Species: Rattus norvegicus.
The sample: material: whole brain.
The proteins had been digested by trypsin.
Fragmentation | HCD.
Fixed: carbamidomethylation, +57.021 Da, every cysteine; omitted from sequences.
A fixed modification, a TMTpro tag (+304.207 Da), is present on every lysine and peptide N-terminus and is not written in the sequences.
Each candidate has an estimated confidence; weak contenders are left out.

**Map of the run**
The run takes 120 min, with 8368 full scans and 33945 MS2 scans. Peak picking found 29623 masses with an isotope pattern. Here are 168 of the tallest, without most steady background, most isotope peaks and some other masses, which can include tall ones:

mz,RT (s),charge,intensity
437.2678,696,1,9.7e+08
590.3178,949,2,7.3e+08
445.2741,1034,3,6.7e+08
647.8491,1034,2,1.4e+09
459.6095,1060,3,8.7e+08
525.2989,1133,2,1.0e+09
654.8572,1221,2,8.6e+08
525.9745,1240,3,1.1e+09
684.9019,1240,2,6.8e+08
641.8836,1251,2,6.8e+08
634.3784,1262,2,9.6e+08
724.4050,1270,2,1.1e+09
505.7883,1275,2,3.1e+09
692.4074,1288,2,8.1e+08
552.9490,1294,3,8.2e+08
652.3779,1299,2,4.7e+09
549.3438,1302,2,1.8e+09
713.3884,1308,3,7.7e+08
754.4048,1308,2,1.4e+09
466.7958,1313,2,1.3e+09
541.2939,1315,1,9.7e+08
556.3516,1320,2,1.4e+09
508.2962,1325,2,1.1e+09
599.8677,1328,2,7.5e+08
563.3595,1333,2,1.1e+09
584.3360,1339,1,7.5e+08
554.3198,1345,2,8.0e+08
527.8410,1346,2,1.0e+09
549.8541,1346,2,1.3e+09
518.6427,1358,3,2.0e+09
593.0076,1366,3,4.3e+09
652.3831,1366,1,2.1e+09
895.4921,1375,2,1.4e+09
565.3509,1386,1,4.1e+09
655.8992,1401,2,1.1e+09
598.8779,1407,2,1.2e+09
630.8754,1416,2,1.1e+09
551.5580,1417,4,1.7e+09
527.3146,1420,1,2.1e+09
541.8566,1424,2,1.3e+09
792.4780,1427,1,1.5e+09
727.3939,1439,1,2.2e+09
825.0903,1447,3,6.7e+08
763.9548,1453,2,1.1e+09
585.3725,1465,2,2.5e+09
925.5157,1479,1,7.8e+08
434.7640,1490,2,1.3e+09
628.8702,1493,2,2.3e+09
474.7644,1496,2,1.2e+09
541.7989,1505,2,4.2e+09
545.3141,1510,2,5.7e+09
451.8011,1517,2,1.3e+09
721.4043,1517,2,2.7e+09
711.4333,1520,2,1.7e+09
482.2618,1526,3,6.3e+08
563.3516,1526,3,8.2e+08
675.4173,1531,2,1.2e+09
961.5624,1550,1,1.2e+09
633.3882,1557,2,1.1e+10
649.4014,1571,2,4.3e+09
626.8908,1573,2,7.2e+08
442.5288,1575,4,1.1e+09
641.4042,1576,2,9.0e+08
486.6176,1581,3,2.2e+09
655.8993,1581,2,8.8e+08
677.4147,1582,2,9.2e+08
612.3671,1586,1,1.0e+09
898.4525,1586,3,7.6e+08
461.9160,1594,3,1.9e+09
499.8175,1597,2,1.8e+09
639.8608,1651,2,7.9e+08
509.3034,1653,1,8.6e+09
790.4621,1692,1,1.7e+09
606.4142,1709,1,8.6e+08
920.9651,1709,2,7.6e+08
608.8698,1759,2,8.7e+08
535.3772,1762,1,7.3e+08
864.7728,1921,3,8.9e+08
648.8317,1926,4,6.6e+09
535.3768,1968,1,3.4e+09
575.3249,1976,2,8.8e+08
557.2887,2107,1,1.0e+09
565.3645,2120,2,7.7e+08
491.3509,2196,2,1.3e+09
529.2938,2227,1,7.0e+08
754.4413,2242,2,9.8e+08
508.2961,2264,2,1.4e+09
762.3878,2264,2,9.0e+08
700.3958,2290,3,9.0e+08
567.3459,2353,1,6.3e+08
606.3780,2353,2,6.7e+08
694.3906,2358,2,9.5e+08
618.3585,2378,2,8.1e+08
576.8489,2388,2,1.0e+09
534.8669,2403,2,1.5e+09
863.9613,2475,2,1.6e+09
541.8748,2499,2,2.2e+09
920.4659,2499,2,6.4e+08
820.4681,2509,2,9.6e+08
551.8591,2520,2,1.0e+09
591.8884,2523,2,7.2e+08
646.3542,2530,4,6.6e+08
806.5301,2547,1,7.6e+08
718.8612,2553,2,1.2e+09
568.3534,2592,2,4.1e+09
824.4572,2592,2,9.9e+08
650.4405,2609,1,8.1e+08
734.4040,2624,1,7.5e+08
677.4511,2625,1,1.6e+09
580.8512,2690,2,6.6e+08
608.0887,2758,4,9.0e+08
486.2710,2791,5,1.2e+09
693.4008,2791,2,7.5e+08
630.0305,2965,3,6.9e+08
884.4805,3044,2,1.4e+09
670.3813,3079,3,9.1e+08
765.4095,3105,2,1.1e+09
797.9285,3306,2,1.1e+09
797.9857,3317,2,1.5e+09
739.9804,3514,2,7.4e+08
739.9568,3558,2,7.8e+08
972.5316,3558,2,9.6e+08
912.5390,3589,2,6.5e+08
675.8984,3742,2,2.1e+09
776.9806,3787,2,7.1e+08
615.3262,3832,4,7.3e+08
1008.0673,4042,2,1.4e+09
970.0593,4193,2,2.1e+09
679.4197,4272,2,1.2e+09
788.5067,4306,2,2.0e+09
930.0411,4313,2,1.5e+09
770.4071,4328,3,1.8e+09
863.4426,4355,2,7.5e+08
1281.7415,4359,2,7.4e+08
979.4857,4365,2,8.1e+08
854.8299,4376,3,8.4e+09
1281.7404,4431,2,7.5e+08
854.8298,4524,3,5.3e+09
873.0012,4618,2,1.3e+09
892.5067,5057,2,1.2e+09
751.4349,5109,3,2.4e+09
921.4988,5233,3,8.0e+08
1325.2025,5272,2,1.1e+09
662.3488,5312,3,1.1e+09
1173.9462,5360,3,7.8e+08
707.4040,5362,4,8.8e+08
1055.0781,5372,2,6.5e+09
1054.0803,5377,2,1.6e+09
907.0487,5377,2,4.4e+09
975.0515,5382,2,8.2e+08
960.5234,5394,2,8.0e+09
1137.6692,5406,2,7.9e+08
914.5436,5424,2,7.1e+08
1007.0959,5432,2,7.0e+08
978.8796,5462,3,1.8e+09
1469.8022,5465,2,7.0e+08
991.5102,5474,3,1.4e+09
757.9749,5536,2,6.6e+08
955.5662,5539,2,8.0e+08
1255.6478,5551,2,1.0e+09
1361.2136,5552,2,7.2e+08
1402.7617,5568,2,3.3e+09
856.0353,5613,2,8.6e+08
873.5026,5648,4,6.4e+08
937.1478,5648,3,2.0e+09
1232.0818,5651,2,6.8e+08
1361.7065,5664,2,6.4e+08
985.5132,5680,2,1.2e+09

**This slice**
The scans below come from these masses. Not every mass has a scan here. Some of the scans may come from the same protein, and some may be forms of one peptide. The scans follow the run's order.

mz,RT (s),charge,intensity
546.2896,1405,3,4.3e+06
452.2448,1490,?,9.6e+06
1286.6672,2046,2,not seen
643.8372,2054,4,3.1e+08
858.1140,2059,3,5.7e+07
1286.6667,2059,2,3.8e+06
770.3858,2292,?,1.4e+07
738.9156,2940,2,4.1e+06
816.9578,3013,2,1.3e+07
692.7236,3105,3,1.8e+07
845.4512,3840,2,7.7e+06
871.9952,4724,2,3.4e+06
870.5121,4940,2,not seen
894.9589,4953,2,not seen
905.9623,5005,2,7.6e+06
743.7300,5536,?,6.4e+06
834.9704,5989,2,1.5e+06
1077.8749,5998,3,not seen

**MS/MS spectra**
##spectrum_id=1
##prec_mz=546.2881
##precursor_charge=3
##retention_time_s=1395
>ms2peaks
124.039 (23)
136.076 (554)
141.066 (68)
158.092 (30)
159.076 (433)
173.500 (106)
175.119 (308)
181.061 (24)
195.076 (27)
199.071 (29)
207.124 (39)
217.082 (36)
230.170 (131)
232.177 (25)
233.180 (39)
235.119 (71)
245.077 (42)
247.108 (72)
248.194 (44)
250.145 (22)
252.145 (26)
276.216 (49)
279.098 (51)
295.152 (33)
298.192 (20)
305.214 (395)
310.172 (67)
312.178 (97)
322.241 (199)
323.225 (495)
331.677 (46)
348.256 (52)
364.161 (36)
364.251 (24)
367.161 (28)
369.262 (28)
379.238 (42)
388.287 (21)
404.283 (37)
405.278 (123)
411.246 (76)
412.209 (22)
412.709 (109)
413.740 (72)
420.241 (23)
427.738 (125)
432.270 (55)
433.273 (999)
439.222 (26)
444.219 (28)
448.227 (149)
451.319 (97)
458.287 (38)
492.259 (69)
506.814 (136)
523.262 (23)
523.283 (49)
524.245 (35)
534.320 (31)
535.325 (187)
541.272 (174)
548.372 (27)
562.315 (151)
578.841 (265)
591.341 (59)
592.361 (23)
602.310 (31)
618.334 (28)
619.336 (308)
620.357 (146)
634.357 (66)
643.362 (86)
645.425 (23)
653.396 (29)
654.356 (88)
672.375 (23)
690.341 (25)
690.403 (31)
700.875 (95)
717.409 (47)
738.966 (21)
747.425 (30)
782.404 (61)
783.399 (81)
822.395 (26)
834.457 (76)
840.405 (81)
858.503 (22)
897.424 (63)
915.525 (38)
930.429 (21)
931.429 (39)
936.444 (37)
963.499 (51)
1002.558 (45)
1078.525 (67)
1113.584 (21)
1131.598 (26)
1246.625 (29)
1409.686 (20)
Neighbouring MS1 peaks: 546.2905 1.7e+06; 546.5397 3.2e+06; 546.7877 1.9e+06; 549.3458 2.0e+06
Interpretation: VSEPHELPPGDR
Estimated confidence: highly likely, 90%
Also possible: none
Fragment annotation:
158.09  y1-NH3+
175.12  y1+
305.21  tag ion
404.28  b1+
427.74  b5++
444.22  y4+
492.26  b6++
523.26  y5-H2O+
524.25  y5-NH3+
541.27  y5+
592.36  a3+
620.36  b3+
654.36  y6+
717.41  b4+
783.40  y7+

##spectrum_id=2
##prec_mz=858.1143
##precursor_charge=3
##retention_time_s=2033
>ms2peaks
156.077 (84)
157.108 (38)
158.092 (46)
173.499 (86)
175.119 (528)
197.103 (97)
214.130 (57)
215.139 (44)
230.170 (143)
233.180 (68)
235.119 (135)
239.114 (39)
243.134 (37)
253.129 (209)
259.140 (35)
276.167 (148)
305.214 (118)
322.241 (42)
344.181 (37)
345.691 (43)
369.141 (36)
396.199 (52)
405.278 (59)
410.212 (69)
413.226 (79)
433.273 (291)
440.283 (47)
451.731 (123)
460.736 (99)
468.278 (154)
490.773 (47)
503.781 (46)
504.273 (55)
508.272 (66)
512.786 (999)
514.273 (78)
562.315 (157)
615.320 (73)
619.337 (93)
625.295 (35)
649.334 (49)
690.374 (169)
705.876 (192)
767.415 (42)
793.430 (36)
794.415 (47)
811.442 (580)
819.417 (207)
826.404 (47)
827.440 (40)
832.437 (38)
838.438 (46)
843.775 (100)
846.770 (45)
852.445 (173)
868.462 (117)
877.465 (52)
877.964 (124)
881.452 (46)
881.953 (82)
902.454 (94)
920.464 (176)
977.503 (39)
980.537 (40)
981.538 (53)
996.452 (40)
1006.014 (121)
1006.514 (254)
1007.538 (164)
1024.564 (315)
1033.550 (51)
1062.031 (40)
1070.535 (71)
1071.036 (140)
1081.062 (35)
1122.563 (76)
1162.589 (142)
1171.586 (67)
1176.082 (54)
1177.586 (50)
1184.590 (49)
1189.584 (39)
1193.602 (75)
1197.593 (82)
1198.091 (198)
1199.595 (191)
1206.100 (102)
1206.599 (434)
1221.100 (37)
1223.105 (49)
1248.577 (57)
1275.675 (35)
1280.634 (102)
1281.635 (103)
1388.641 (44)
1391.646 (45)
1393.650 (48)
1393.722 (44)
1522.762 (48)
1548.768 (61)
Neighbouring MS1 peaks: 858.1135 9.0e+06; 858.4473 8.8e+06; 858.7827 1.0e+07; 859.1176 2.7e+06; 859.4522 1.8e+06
Interpretation: QEGAETLELSADGRPVTTHTR
Estimated confidence: almost certain, 99%
Also possible: none
Fragment annotation:
157.11  y1-H2O+
158.09  y1-NH3+
175.12  y1+
214.13  internal GR
215.14  internal TL
239.11  internal TH
243.13  internal LE
259.14  y2-NH3+
276.17  y2+
305.21  tag ion
344.18  internal ETL
396.20  y3-NH3+
405.28  a1+
413.23  y3+
433.27  b1+
503.78  y9-H2O++
504.27  y9-NH3++
512.79  y9++
514.27  y4+
562.32  b2+
615.32  y5+
619.34  b3+
649.33  y12++
690.37  b4+
705.88  y13++
793.43  y7-H2O+
794.42  y7-NH3+
811.44  y7+
819.42  b5+
852.45  precursor-NH3+++
868.46  y16-H2O++
877.47  y16++
881.45  b14++
881.95  b14++ iso1
902.45  b6-H2O+
920.46  b6+
977.50  y18++
1006.01  y19++
1006.51  y19++ iso1
1007.54  y9-NH3+
1024.56  y9+
1033.55  b7+
1062.03  y20-NH3++
1070.54  y20++
1071.04  y20++ iso1
1122.56  y10-NH3+
1162.59  b8+
1193.60  y11-NH3+
1275.68  b9+
1280.63  y12-NH3+
1281.64  y12-NH3+ iso1
1393.72  y13-NH3+
1522.76  y14-NH3+
1548.77  b12+

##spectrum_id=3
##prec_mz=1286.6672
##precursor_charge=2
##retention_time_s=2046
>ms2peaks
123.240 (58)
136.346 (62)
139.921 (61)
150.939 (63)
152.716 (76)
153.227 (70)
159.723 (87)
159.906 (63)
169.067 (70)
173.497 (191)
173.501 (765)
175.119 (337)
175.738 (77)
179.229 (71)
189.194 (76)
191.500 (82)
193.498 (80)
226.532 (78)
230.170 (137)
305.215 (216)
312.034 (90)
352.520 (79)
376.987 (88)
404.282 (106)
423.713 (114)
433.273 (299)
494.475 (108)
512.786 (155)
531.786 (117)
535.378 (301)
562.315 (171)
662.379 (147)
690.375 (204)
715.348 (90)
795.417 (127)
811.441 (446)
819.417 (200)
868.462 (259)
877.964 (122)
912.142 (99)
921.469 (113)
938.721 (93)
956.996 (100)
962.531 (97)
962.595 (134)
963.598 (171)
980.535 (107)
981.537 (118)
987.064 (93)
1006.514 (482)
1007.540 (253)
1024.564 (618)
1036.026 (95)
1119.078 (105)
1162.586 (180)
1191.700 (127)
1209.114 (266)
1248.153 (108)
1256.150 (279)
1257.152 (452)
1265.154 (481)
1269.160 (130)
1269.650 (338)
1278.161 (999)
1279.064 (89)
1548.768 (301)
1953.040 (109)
Same neutral mass as scan 2, at another charge and at about the same time. Recurring here: scan 2's b2+, b4+, b5+, b8+, b12+, y1+, y7+ and y9+.
Interpretation: QEGAETLELSADGRPVTTHTR
Estimated confidence: highly likely, 90%
Also possible: none
Fragment annotation:
175.12  y1+
305.22  tag ion
433.27  b1+
562.32  b2+
662.38  a4+
690.38  b4+
811.44  y7+
819.42  b5+
868.46  y16-H2O++
921.47  b15-NH3++
1007.54  y9-NH3+
1024.56  y9+
1162.59  b8+
1278.16  precursor-NH3++
1548.77  b12+

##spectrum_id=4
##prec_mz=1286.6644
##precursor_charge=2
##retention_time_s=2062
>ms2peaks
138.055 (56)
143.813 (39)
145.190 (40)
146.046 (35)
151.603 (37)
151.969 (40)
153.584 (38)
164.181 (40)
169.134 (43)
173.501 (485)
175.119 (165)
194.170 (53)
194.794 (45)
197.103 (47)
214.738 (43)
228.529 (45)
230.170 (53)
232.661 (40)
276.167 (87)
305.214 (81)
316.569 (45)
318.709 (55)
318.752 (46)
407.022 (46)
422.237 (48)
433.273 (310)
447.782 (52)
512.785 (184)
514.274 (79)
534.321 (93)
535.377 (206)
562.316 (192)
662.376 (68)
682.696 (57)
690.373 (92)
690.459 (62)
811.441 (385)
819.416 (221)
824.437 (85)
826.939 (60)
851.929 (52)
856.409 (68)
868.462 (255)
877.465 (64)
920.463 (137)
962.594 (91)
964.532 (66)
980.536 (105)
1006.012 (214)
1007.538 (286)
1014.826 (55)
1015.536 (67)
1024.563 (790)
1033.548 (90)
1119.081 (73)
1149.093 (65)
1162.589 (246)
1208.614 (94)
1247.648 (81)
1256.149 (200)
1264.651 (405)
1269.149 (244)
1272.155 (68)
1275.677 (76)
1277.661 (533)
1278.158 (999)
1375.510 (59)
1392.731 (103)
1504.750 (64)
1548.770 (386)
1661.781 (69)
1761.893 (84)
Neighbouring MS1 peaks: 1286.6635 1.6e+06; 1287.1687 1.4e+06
Same precursor as scan 3 and at about the same time. Shared peaks include scan 3's b2+, b4+, b5+, b8+, b12+, y1+, y7+ and y9+.
Interpretation: QEGAETLELSADGRPVTTHTR
Estimated confidence: almost certain, 99%
Also possible: none
Fragment annotation:
175.12  y1+
276.17  y2+
305.21  tag ion
433.27  b1+
514.27  y4+
534.32  a2+
562.32  b2+
662.38  a4+
690.37  b4+
811.44  y7+
819.42  b5+
826.94  y15++
868.46  y16-H2O++
877.47  y16++
920.46  b6+
1006.01  y19++
1007.54  y9-NH3+
1015.54  b7-H2O+
1024.56  y9+
1033.55  b7+
1149.09  b19++
1162.59  b8+
1275.68  b9+
1277.66  precursor-H2O++
1278.16  precursor-NH3++
1392.73  y13-H2O+
1548.77  b12+
1761.89  b14+

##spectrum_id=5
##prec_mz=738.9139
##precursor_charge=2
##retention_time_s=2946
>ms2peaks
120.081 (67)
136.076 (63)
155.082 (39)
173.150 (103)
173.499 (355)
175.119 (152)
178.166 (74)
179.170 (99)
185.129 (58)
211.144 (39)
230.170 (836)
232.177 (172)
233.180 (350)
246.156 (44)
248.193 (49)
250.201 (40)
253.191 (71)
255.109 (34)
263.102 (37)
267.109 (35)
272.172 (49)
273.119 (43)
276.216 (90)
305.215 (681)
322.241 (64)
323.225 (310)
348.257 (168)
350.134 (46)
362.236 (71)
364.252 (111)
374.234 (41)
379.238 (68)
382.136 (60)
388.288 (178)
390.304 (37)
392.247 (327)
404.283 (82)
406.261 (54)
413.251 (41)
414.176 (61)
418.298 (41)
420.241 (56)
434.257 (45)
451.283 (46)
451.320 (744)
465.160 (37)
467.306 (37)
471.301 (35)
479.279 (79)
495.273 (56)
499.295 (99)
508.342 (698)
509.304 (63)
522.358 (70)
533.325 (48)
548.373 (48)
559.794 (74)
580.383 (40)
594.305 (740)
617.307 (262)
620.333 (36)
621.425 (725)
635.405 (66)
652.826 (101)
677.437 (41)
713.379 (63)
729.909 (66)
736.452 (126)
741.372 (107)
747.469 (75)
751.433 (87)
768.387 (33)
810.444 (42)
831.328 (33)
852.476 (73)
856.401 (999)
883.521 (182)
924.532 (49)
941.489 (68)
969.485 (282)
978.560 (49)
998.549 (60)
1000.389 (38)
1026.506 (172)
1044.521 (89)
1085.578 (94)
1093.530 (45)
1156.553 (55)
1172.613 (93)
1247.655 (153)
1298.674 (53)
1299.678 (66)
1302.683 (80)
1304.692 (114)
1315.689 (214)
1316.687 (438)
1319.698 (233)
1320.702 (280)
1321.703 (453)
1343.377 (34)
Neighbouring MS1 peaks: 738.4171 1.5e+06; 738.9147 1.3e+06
Interpretation: SSDFDLGK
Estimated confidence: almost certain, 99%
Also possible: none
Fragment annotation:
120.08  F immonium
305.22  tag ion
350.13  internal SDF
364.25  a1+
392.25  b1+
451.28  a2+
451.32  y1+
465.16  internal SDFD
479.28  b2+
508.34  y2+
594.31  b3+
621.43  y3+
713.38  a4+
729.91  precursor-H2O++
736.45  y4+
741.37  b4+
856.40  b5+
883.52  y5+
941.49  a6+
969.49  b6+
998.55  y6+
1026.51  b7+
1085.58  y7+

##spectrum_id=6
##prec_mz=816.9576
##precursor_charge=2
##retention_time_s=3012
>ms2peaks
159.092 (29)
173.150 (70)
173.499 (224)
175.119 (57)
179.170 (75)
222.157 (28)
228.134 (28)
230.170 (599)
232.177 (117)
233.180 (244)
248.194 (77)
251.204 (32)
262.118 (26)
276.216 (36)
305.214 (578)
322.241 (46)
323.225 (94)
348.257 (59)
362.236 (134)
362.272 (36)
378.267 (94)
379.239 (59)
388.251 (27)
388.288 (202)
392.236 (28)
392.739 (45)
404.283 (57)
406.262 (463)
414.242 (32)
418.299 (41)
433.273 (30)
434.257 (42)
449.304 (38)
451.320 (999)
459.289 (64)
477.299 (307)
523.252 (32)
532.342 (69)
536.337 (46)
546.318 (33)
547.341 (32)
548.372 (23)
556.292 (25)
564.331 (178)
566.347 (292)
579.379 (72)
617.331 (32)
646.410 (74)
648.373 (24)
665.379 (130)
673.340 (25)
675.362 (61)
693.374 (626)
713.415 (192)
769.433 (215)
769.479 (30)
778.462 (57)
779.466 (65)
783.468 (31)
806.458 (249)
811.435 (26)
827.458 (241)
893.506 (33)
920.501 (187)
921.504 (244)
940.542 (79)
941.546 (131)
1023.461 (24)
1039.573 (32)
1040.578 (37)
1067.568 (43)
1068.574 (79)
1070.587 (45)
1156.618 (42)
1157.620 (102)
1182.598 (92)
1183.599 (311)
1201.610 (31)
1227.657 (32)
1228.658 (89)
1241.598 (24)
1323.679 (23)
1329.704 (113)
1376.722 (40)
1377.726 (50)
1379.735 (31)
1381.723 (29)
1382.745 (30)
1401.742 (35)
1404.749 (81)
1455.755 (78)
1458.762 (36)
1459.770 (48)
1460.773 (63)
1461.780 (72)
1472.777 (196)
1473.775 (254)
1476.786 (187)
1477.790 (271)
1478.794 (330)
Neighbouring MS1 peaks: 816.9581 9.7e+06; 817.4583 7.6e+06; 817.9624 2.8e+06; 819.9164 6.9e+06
Interpretation: TASEINFDK
Estimated confidence: almost certain, 99%
Also possible: none
Fragment annotation:
305.21  tag ion
378.27  a1+
406.26  b1+
449.30  a2+
451.32  y1+
459.29  b2-H2O+
477.30  b2+
536.34  a3+
546.32  b3-H2O+
564.33  b3+
566.35  y2+
665.38  a4+
675.36  b4-H2O+
693.37  b4+
713.42  y3+
778.46  a5+
806.46  b5+
827.46  y4+
920.50  b6+
940.54  y5+
1039.57  a7+
1040.58  a7+ iso1
1067.57  b7+
1156.62  y7+
1182.60  b8+
1227.66  y8+

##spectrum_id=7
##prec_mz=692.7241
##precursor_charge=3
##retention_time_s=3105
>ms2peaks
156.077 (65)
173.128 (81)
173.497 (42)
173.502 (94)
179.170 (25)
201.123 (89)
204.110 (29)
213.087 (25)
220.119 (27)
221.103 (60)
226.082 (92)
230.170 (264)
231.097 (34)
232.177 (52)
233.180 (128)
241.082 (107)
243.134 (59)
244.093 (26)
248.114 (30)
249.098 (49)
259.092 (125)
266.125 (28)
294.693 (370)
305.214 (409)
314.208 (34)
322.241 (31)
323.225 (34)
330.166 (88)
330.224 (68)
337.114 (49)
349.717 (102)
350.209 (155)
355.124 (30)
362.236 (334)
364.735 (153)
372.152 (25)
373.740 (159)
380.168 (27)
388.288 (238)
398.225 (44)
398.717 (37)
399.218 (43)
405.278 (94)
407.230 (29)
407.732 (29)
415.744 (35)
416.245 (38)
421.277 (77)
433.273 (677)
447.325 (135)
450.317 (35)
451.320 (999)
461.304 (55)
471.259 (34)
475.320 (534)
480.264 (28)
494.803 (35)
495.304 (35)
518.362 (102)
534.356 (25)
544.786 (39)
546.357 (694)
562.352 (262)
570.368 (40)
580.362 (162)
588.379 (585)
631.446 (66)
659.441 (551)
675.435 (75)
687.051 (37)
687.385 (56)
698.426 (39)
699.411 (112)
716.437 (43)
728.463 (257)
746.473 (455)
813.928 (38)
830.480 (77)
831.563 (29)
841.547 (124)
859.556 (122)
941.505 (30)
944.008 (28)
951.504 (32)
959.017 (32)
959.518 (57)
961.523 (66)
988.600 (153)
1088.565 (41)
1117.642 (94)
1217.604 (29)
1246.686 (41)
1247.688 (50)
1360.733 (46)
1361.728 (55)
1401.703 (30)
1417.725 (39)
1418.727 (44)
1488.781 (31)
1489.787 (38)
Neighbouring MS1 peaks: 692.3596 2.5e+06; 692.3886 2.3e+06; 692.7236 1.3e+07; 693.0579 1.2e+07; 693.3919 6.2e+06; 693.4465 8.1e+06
Interpretation: QLISLEEENQHK
Estimated confidence: almost certain, 99%
Also possible: none
Fragment annotation:
173.13  internal IS-CO
201.12  internal IS
226.08  internal EN-H2O
231.10  internal EE-CO
241.08  internal EE-H2O
243.13  internal LE
244.09  internal EN
259.09  internal EE
266.13  internal QH
294.69  y2++
305.21  tag ion
314.21  internal LIS
330.17  internal SLE
350.21  y3-NH3++
372.15  internal ENQ
380.17  internal NQH
405.28  a1+
407.23  y4-NH3++
407.73  y4-NH3++ iso1
415.74  y4++
433.27  b1+
451.32  y1+
471.26  y5-H2O++
480.26  y5++
518.36  a2+
544.79  y6++
546.36  b2+
570.37  y2-H2O+
588.38  y2+
631.45  a3+
659.44  b3+
687.05  precursor-NH3+++
687.39  precursor-NH3+++ iso1
698.43  y3-H2O+
699.41  y3-NH3+
716.44  y3+
728.46  b4-H2O+
746.47  b4+
830.48  y4+
831.56  a5+
841.55  b5-H2O+
859.56  b5+
941.51  y5-H2O+
959.52  y5+
988.60  b6+
1088.57  y6+
1117.64  b7+
1217.60  y7+
1246.69  b8+
1247.69  b8+ iso1
1360.73  b9+
1361.73  b9+ iso1
1417.73  y9+
1418.73  y9+ iso1
1488.78  b10+
1489.79  b10+ iso1

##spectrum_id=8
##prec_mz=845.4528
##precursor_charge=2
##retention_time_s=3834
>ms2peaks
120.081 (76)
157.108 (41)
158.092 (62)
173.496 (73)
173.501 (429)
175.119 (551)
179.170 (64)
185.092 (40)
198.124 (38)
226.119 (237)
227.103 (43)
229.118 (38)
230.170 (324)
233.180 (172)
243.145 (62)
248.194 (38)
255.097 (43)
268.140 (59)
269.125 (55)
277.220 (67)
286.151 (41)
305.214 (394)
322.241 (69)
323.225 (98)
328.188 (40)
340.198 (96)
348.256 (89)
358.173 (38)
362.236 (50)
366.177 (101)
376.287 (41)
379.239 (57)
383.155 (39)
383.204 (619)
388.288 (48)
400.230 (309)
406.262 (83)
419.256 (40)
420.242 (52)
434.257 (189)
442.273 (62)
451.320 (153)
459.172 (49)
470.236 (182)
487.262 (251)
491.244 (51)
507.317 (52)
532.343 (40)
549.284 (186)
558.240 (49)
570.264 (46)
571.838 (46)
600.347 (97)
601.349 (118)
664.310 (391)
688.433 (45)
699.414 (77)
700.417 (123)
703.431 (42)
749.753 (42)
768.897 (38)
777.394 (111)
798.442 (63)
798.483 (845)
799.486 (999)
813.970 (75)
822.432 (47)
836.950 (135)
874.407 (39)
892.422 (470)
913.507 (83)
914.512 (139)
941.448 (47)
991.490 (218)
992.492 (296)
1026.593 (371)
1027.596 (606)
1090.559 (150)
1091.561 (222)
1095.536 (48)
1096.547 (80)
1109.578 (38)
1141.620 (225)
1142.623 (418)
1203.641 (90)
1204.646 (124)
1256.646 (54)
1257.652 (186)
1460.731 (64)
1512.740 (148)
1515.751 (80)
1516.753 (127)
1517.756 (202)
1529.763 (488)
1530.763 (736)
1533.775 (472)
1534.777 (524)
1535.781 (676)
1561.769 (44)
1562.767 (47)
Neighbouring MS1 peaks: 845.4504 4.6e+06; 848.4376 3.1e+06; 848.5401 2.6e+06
Interpretation: EDDLDVVLSPQR
Estimated confidence: almost certain, 99%
Also possible: none
Fragment annotation:
157.11  y1-H2O+
158.09  y1-NH3+
175.12  y1+
286.15  y2-NH3+
305.21  tag ion
328.19  internal LDV
383.20  y3-NH3+
400.23  y3+
406.26  a1+
434.26  b1+
459.17  internal DDLD
470.24  y4-NH3+
487.26  y4+
549.28  b2+
600.35  y5+
664.31  b3+
699.41  y6+
777.39  b4+
798.48  y7+
874.41  b5-H2O+
892.42  b5+
913.51  y8+
991.49  b6+
1026.59  y9+
1090.56  b7+
1141.62  y10+
1203.64  b8+
1204.65  b8+ iso1
1256.65  y11+

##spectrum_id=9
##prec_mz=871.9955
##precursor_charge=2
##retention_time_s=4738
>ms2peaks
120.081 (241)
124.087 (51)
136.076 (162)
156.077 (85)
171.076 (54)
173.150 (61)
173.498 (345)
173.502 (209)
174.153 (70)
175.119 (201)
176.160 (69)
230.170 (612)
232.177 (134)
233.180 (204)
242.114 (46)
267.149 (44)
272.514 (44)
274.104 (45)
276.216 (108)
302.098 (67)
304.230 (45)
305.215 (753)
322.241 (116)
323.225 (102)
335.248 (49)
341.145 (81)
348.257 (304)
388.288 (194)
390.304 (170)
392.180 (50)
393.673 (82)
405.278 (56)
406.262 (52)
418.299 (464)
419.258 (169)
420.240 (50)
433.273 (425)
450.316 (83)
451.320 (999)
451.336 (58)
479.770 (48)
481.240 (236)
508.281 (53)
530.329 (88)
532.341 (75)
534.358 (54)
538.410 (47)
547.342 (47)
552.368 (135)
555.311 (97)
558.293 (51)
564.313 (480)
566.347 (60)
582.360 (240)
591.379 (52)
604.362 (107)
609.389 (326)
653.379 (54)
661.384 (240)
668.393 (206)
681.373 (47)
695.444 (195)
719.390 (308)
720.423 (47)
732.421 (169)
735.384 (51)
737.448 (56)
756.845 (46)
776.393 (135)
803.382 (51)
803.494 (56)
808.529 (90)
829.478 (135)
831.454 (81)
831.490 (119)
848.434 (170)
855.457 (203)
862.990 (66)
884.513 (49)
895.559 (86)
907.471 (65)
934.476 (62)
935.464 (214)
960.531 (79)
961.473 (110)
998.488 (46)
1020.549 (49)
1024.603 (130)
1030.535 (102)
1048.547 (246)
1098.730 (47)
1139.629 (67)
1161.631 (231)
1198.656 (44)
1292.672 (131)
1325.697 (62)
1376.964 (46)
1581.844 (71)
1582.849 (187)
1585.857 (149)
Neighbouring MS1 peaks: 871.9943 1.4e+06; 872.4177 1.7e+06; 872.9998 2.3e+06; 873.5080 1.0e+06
Interpretation: LGEDESLLMK
Estimated confidence: almost certain, 99%
Also possible: none
Fragment annotation:
302.10  internal GED
305.22  tag ion
390.30  a1+
418.30  b1+
451.32  y1+
582.36  y2+
604.36  b3+
695.44  y3+
719.39  b4+
808.53  y4+
848.43  b5+
862.99  precursor-H2O++
895.56  y5+
907.47  a6+
935.46  b6+
1020.55  a7+
1024.60  y6+
1030.54  b7-H2O+
1048.55  b7+
1139.63  y7+
1161.63  b8+
1292.67  b9+
1325.70  y9+

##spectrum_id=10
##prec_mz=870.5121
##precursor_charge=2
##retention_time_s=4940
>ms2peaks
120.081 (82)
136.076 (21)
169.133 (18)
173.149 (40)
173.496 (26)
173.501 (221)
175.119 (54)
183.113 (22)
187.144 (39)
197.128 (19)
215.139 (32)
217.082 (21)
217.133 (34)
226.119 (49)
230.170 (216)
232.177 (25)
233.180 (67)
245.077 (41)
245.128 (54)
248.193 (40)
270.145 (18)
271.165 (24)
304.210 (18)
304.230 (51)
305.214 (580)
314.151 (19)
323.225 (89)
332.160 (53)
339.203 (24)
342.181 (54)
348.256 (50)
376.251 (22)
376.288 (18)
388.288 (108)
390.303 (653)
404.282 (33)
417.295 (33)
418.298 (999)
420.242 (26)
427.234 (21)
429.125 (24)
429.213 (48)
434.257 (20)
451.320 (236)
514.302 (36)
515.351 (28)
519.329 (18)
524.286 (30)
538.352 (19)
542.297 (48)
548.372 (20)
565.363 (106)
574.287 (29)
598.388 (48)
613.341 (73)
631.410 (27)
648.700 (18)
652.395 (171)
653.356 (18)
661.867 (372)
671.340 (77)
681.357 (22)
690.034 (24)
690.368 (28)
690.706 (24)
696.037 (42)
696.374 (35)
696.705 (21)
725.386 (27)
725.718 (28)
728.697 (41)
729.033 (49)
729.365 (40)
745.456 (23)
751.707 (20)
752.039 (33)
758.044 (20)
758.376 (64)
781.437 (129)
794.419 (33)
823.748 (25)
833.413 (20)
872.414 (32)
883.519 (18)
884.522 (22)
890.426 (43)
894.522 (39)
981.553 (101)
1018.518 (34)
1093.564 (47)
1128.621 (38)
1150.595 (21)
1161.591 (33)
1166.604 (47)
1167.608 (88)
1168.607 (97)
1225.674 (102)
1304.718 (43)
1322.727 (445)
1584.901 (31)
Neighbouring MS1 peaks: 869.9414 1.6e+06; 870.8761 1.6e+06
Interpretation: IPPFSLESNK
Estimated confidence: almost certain, 99%
Also possible: none
Fragment annotation:
120.08  F immonium
217.08  internal ES
217.13  internal PF-CO
245.13  internal PF
305.21  tag ion
314.15  internal PFS-H2O
332.16  internal PFS
342.18  internal PPF
390.30  a1+
418.30  b1+
429.21  internal PPFS
451.32  y1+
515.35  b2+
542.30  internal PPFSL
565.36  y2+
574.29  internal PFSLE
613.34  y8++
652.40  y3+
653.36  y9-NH3++
661.87  y9++
671.34  internal PPFSLE
781.44  y4+
894.52  y5+
981.55  y6+
1128.62  y7+
1225.67  y8+
1304.72  y9-H2O+
1322.73  y9+

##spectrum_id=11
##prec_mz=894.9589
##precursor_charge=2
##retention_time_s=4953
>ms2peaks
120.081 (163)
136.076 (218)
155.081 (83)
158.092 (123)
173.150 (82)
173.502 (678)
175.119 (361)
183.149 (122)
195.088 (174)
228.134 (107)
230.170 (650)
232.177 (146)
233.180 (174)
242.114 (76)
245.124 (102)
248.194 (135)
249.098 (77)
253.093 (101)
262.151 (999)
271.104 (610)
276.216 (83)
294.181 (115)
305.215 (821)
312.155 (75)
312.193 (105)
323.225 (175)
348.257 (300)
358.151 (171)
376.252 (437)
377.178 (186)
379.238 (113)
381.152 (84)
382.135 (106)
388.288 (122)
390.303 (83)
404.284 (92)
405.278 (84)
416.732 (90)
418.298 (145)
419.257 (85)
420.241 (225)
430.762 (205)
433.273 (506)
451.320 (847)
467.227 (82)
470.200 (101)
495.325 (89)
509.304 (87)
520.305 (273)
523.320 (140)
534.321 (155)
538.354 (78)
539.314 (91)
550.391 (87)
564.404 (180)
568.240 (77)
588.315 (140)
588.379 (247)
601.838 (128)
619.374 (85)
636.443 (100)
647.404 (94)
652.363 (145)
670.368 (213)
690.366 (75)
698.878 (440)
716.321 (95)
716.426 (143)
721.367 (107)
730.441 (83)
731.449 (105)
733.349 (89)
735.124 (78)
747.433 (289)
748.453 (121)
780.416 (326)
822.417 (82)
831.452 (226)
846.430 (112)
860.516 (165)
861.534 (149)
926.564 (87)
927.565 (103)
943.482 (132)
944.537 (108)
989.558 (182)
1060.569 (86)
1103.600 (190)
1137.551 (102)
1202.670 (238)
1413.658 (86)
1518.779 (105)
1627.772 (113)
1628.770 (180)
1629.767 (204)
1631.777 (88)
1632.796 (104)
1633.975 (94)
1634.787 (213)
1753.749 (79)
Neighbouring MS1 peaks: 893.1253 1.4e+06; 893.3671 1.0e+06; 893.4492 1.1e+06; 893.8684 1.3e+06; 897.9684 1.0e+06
Interpretation: AFEQYLNLEDSR
Estimated confidence: almost certain, 99%
Also possible: none
Fragment annotation:
120.08  F immonium
136.08  Y immonium
158.09  y1-NH3+
175.12  y1+
245.12  y2-NH3+
262.15  y2+
305.22  tag ion
348.26  a1+
376.25  b1+
377.18  y3+
495.33  a2+
523.32  b2+
568.24  internal FEQY
652.36  b3+
716.32  y6-NH3+
733.35  y6+
780.42  b4+
846.43  y7+
943.48  b5+
1137.55  y9+
1413.66  y11+
Probable second peptide in the scan: QTLTIYQALK/2 at m/z 894.05, with y1+ 451.32, b2+ 534.32, y2+ 564.40, b3+ 647.40, b4+ 748.45, b5+ 861.53, y5+ 926.56

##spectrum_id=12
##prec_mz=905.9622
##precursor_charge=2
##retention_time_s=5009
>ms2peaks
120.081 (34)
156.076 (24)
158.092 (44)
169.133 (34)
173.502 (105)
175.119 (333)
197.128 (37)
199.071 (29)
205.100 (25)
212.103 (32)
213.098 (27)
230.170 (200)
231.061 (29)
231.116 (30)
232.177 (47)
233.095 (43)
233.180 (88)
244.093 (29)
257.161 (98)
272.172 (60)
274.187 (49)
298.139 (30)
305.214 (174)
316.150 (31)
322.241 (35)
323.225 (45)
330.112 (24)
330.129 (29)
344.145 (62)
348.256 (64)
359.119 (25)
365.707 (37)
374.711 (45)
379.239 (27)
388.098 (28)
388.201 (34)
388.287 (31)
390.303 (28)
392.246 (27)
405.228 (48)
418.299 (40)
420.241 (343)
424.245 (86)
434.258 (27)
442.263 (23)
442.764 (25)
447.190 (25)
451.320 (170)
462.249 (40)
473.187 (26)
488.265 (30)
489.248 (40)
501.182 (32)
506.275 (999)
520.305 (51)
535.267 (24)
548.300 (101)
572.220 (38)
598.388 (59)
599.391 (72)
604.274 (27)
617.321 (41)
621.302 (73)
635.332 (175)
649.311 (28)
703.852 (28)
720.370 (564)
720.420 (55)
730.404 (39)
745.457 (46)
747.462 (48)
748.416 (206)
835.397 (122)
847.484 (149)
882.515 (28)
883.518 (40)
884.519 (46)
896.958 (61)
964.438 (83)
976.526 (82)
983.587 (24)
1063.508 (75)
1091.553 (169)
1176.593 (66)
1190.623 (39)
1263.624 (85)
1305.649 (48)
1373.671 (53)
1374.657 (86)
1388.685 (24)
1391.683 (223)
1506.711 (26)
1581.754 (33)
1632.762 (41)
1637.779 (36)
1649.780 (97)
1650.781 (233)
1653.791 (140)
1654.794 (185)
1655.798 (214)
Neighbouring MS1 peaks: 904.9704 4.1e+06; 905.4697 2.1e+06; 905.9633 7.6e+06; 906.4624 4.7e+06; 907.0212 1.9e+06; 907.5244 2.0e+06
Interpretation: DQSLVEDVDTMVR
Estimated confidence: almost certain, 99%
Also possible: none
Fragment annotation:
158.09  y1-NH3+
175.12  y1+
205.10  internal TM-CO
231.12  internal MV
233.10  internal TM
257.16  y2-NH3+
274.19  y2+
298.14  internal VDT-H2O
305.21  tag ion
316.15  internal VDT
330.13  internal DVD
344.15  internal VED
388.20  y3-NH3+
392.25  a1+
405.23  y3+
420.24  b1+
447.19  internal VDTM
488.27  y4-H2O+
489.25  y4-NH3+
506.28  y4+
520.31  a2+
548.30  b2+
604.27  y5-NH3+
617.32  b3-H2O+
621.30  y5+
635.33  b3+
720.37  y6+
720.42  a4+
730.40  b4-H2O+
748.42  b4+
835.40  y7+
847.48  b5+
896.96  precursor-H2O++
964.44  y8+
976.53  b6+
1063.51  y9+
1091.55  b7+
1176.59  y10+
1190.62  b8+
1263.62  y11+
1305.65  b9+
1373.67  y12-H2O+
1374.66  y12-NH3+
1388.69  b10-H2O+
1391.68  y12+

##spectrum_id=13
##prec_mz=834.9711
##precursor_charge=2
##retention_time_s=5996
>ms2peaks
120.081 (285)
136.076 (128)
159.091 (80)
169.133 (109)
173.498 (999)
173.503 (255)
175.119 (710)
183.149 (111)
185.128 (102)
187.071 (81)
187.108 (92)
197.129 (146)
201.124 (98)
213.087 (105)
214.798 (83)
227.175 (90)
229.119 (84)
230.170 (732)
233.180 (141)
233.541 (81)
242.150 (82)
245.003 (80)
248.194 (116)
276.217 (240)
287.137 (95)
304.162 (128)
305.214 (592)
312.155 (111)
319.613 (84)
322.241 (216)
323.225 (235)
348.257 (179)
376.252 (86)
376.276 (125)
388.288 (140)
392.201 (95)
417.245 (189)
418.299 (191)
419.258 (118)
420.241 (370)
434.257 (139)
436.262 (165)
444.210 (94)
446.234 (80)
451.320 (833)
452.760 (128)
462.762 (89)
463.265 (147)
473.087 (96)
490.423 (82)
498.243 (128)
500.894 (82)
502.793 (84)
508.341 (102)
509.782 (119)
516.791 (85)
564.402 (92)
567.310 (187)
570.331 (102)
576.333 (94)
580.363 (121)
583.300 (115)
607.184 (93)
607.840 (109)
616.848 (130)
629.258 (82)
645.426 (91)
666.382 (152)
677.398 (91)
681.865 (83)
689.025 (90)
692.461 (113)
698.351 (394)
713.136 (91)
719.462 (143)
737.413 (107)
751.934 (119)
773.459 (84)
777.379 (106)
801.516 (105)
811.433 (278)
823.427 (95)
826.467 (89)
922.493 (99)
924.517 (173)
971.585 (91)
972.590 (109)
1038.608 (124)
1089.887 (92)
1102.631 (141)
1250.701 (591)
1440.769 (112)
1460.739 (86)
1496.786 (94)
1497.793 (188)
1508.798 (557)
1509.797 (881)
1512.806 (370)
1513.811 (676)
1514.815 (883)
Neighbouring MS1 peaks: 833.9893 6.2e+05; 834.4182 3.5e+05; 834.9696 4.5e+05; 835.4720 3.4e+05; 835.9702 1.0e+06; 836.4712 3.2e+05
Interpretation: DFMILLTNLER
Estimated confidence: almost certain, 99%
Also possible: none
Fragment annotation:
120.08  F immonium
175.12  y1+
287.14  y2-NH3+
304.16  y2+
305.21  tag ion
417.25  y3+
420.24  b1+
567.31  b2+
698.35  b3+
811.43  b4+
924.52  b5+
971.59  y8+
972.59  y8+ iso1
1102.63  y9+

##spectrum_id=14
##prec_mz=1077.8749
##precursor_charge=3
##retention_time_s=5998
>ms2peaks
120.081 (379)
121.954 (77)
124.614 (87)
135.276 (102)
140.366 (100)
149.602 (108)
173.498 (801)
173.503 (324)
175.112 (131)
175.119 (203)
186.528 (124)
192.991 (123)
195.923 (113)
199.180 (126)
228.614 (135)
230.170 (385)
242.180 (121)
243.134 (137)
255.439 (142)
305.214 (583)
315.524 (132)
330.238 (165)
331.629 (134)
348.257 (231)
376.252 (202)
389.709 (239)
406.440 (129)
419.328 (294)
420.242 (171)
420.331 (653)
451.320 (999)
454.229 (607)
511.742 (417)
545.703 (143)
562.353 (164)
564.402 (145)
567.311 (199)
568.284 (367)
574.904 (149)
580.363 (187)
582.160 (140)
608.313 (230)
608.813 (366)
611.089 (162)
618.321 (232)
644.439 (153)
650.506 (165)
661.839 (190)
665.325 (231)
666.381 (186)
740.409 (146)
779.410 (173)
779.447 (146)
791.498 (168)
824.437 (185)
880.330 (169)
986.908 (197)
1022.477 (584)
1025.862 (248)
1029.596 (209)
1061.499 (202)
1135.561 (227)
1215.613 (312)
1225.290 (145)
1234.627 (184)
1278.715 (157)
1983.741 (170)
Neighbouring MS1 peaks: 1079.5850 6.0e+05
Interpretation: AECLEDLVSFIIEEPPQDM(+15.99)DEK
Estimated confidence: highly likely, 90%
Also possible: none
Fragment annotation:
120.08  F immonium
305.21  tag ion
348.26  a1+
376.25  b1+
451.32  y1+
562.35  y2-H2O+
580.36  y2+
665.33  b3+
1022.48  b6+
1135.56  b7+
1215.61  y8-CH4SO+
1234.63  b8+

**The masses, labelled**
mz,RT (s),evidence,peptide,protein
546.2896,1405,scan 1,VSEPHELPPGDR,Lrrc7
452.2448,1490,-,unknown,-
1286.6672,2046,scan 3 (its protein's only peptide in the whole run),QEGAETLELSADGRPVTTHTR,Slc17a7 (rests on one peptide)
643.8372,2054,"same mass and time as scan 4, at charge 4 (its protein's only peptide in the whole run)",QEGAETLELSADGRPVTTHTR,Slc17a7 (rests on one peptide)
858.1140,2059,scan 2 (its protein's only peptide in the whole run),QEGAETLELSADGRPVTTHTR,Slc17a7 (rests on one peptide)
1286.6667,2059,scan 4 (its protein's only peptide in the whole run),QEGAETLELSADGRPVTTHTR,Slc17a7 (rests on one peptide)
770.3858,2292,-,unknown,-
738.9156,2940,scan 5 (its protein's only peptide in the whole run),SSDFDLGK,Dop1a (rests on one peptide)
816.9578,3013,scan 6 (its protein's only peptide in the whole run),TASEINFDK,Map4k5 (rests on one peptide)
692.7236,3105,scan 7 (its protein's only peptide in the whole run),QLISLEEENQHK,Ica1 (rests on one peptide)
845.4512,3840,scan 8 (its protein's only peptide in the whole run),EDDLDVVLSPQR,Eif4enif1 (rests on one peptide)
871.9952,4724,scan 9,LGEDESLLMK,Ppp6r3
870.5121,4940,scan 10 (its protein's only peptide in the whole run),IPPFSLESNK,Poldip2 (rests on one peptide)
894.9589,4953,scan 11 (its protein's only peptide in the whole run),AFEQYLNLEDSR,Tbc1d7 (rests on one peptide)
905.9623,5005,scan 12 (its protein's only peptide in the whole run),DQSLVEDVDTMVR,Plbd2 (rests on one peptide)
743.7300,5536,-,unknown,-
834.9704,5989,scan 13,DFMILLTNLER,Lama2
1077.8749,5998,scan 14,AECLEDLVSFIIEEPPQDM(+15.99)DEK,Ppp6r3

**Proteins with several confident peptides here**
- Scans 9 and 14: 2 peptides of Protein phosphatase 6, regulatory subunit 3 (Ppp6r3, A0ABK0LZ23). These scans cover residues 51-72 and 96-105 of its 879 residues.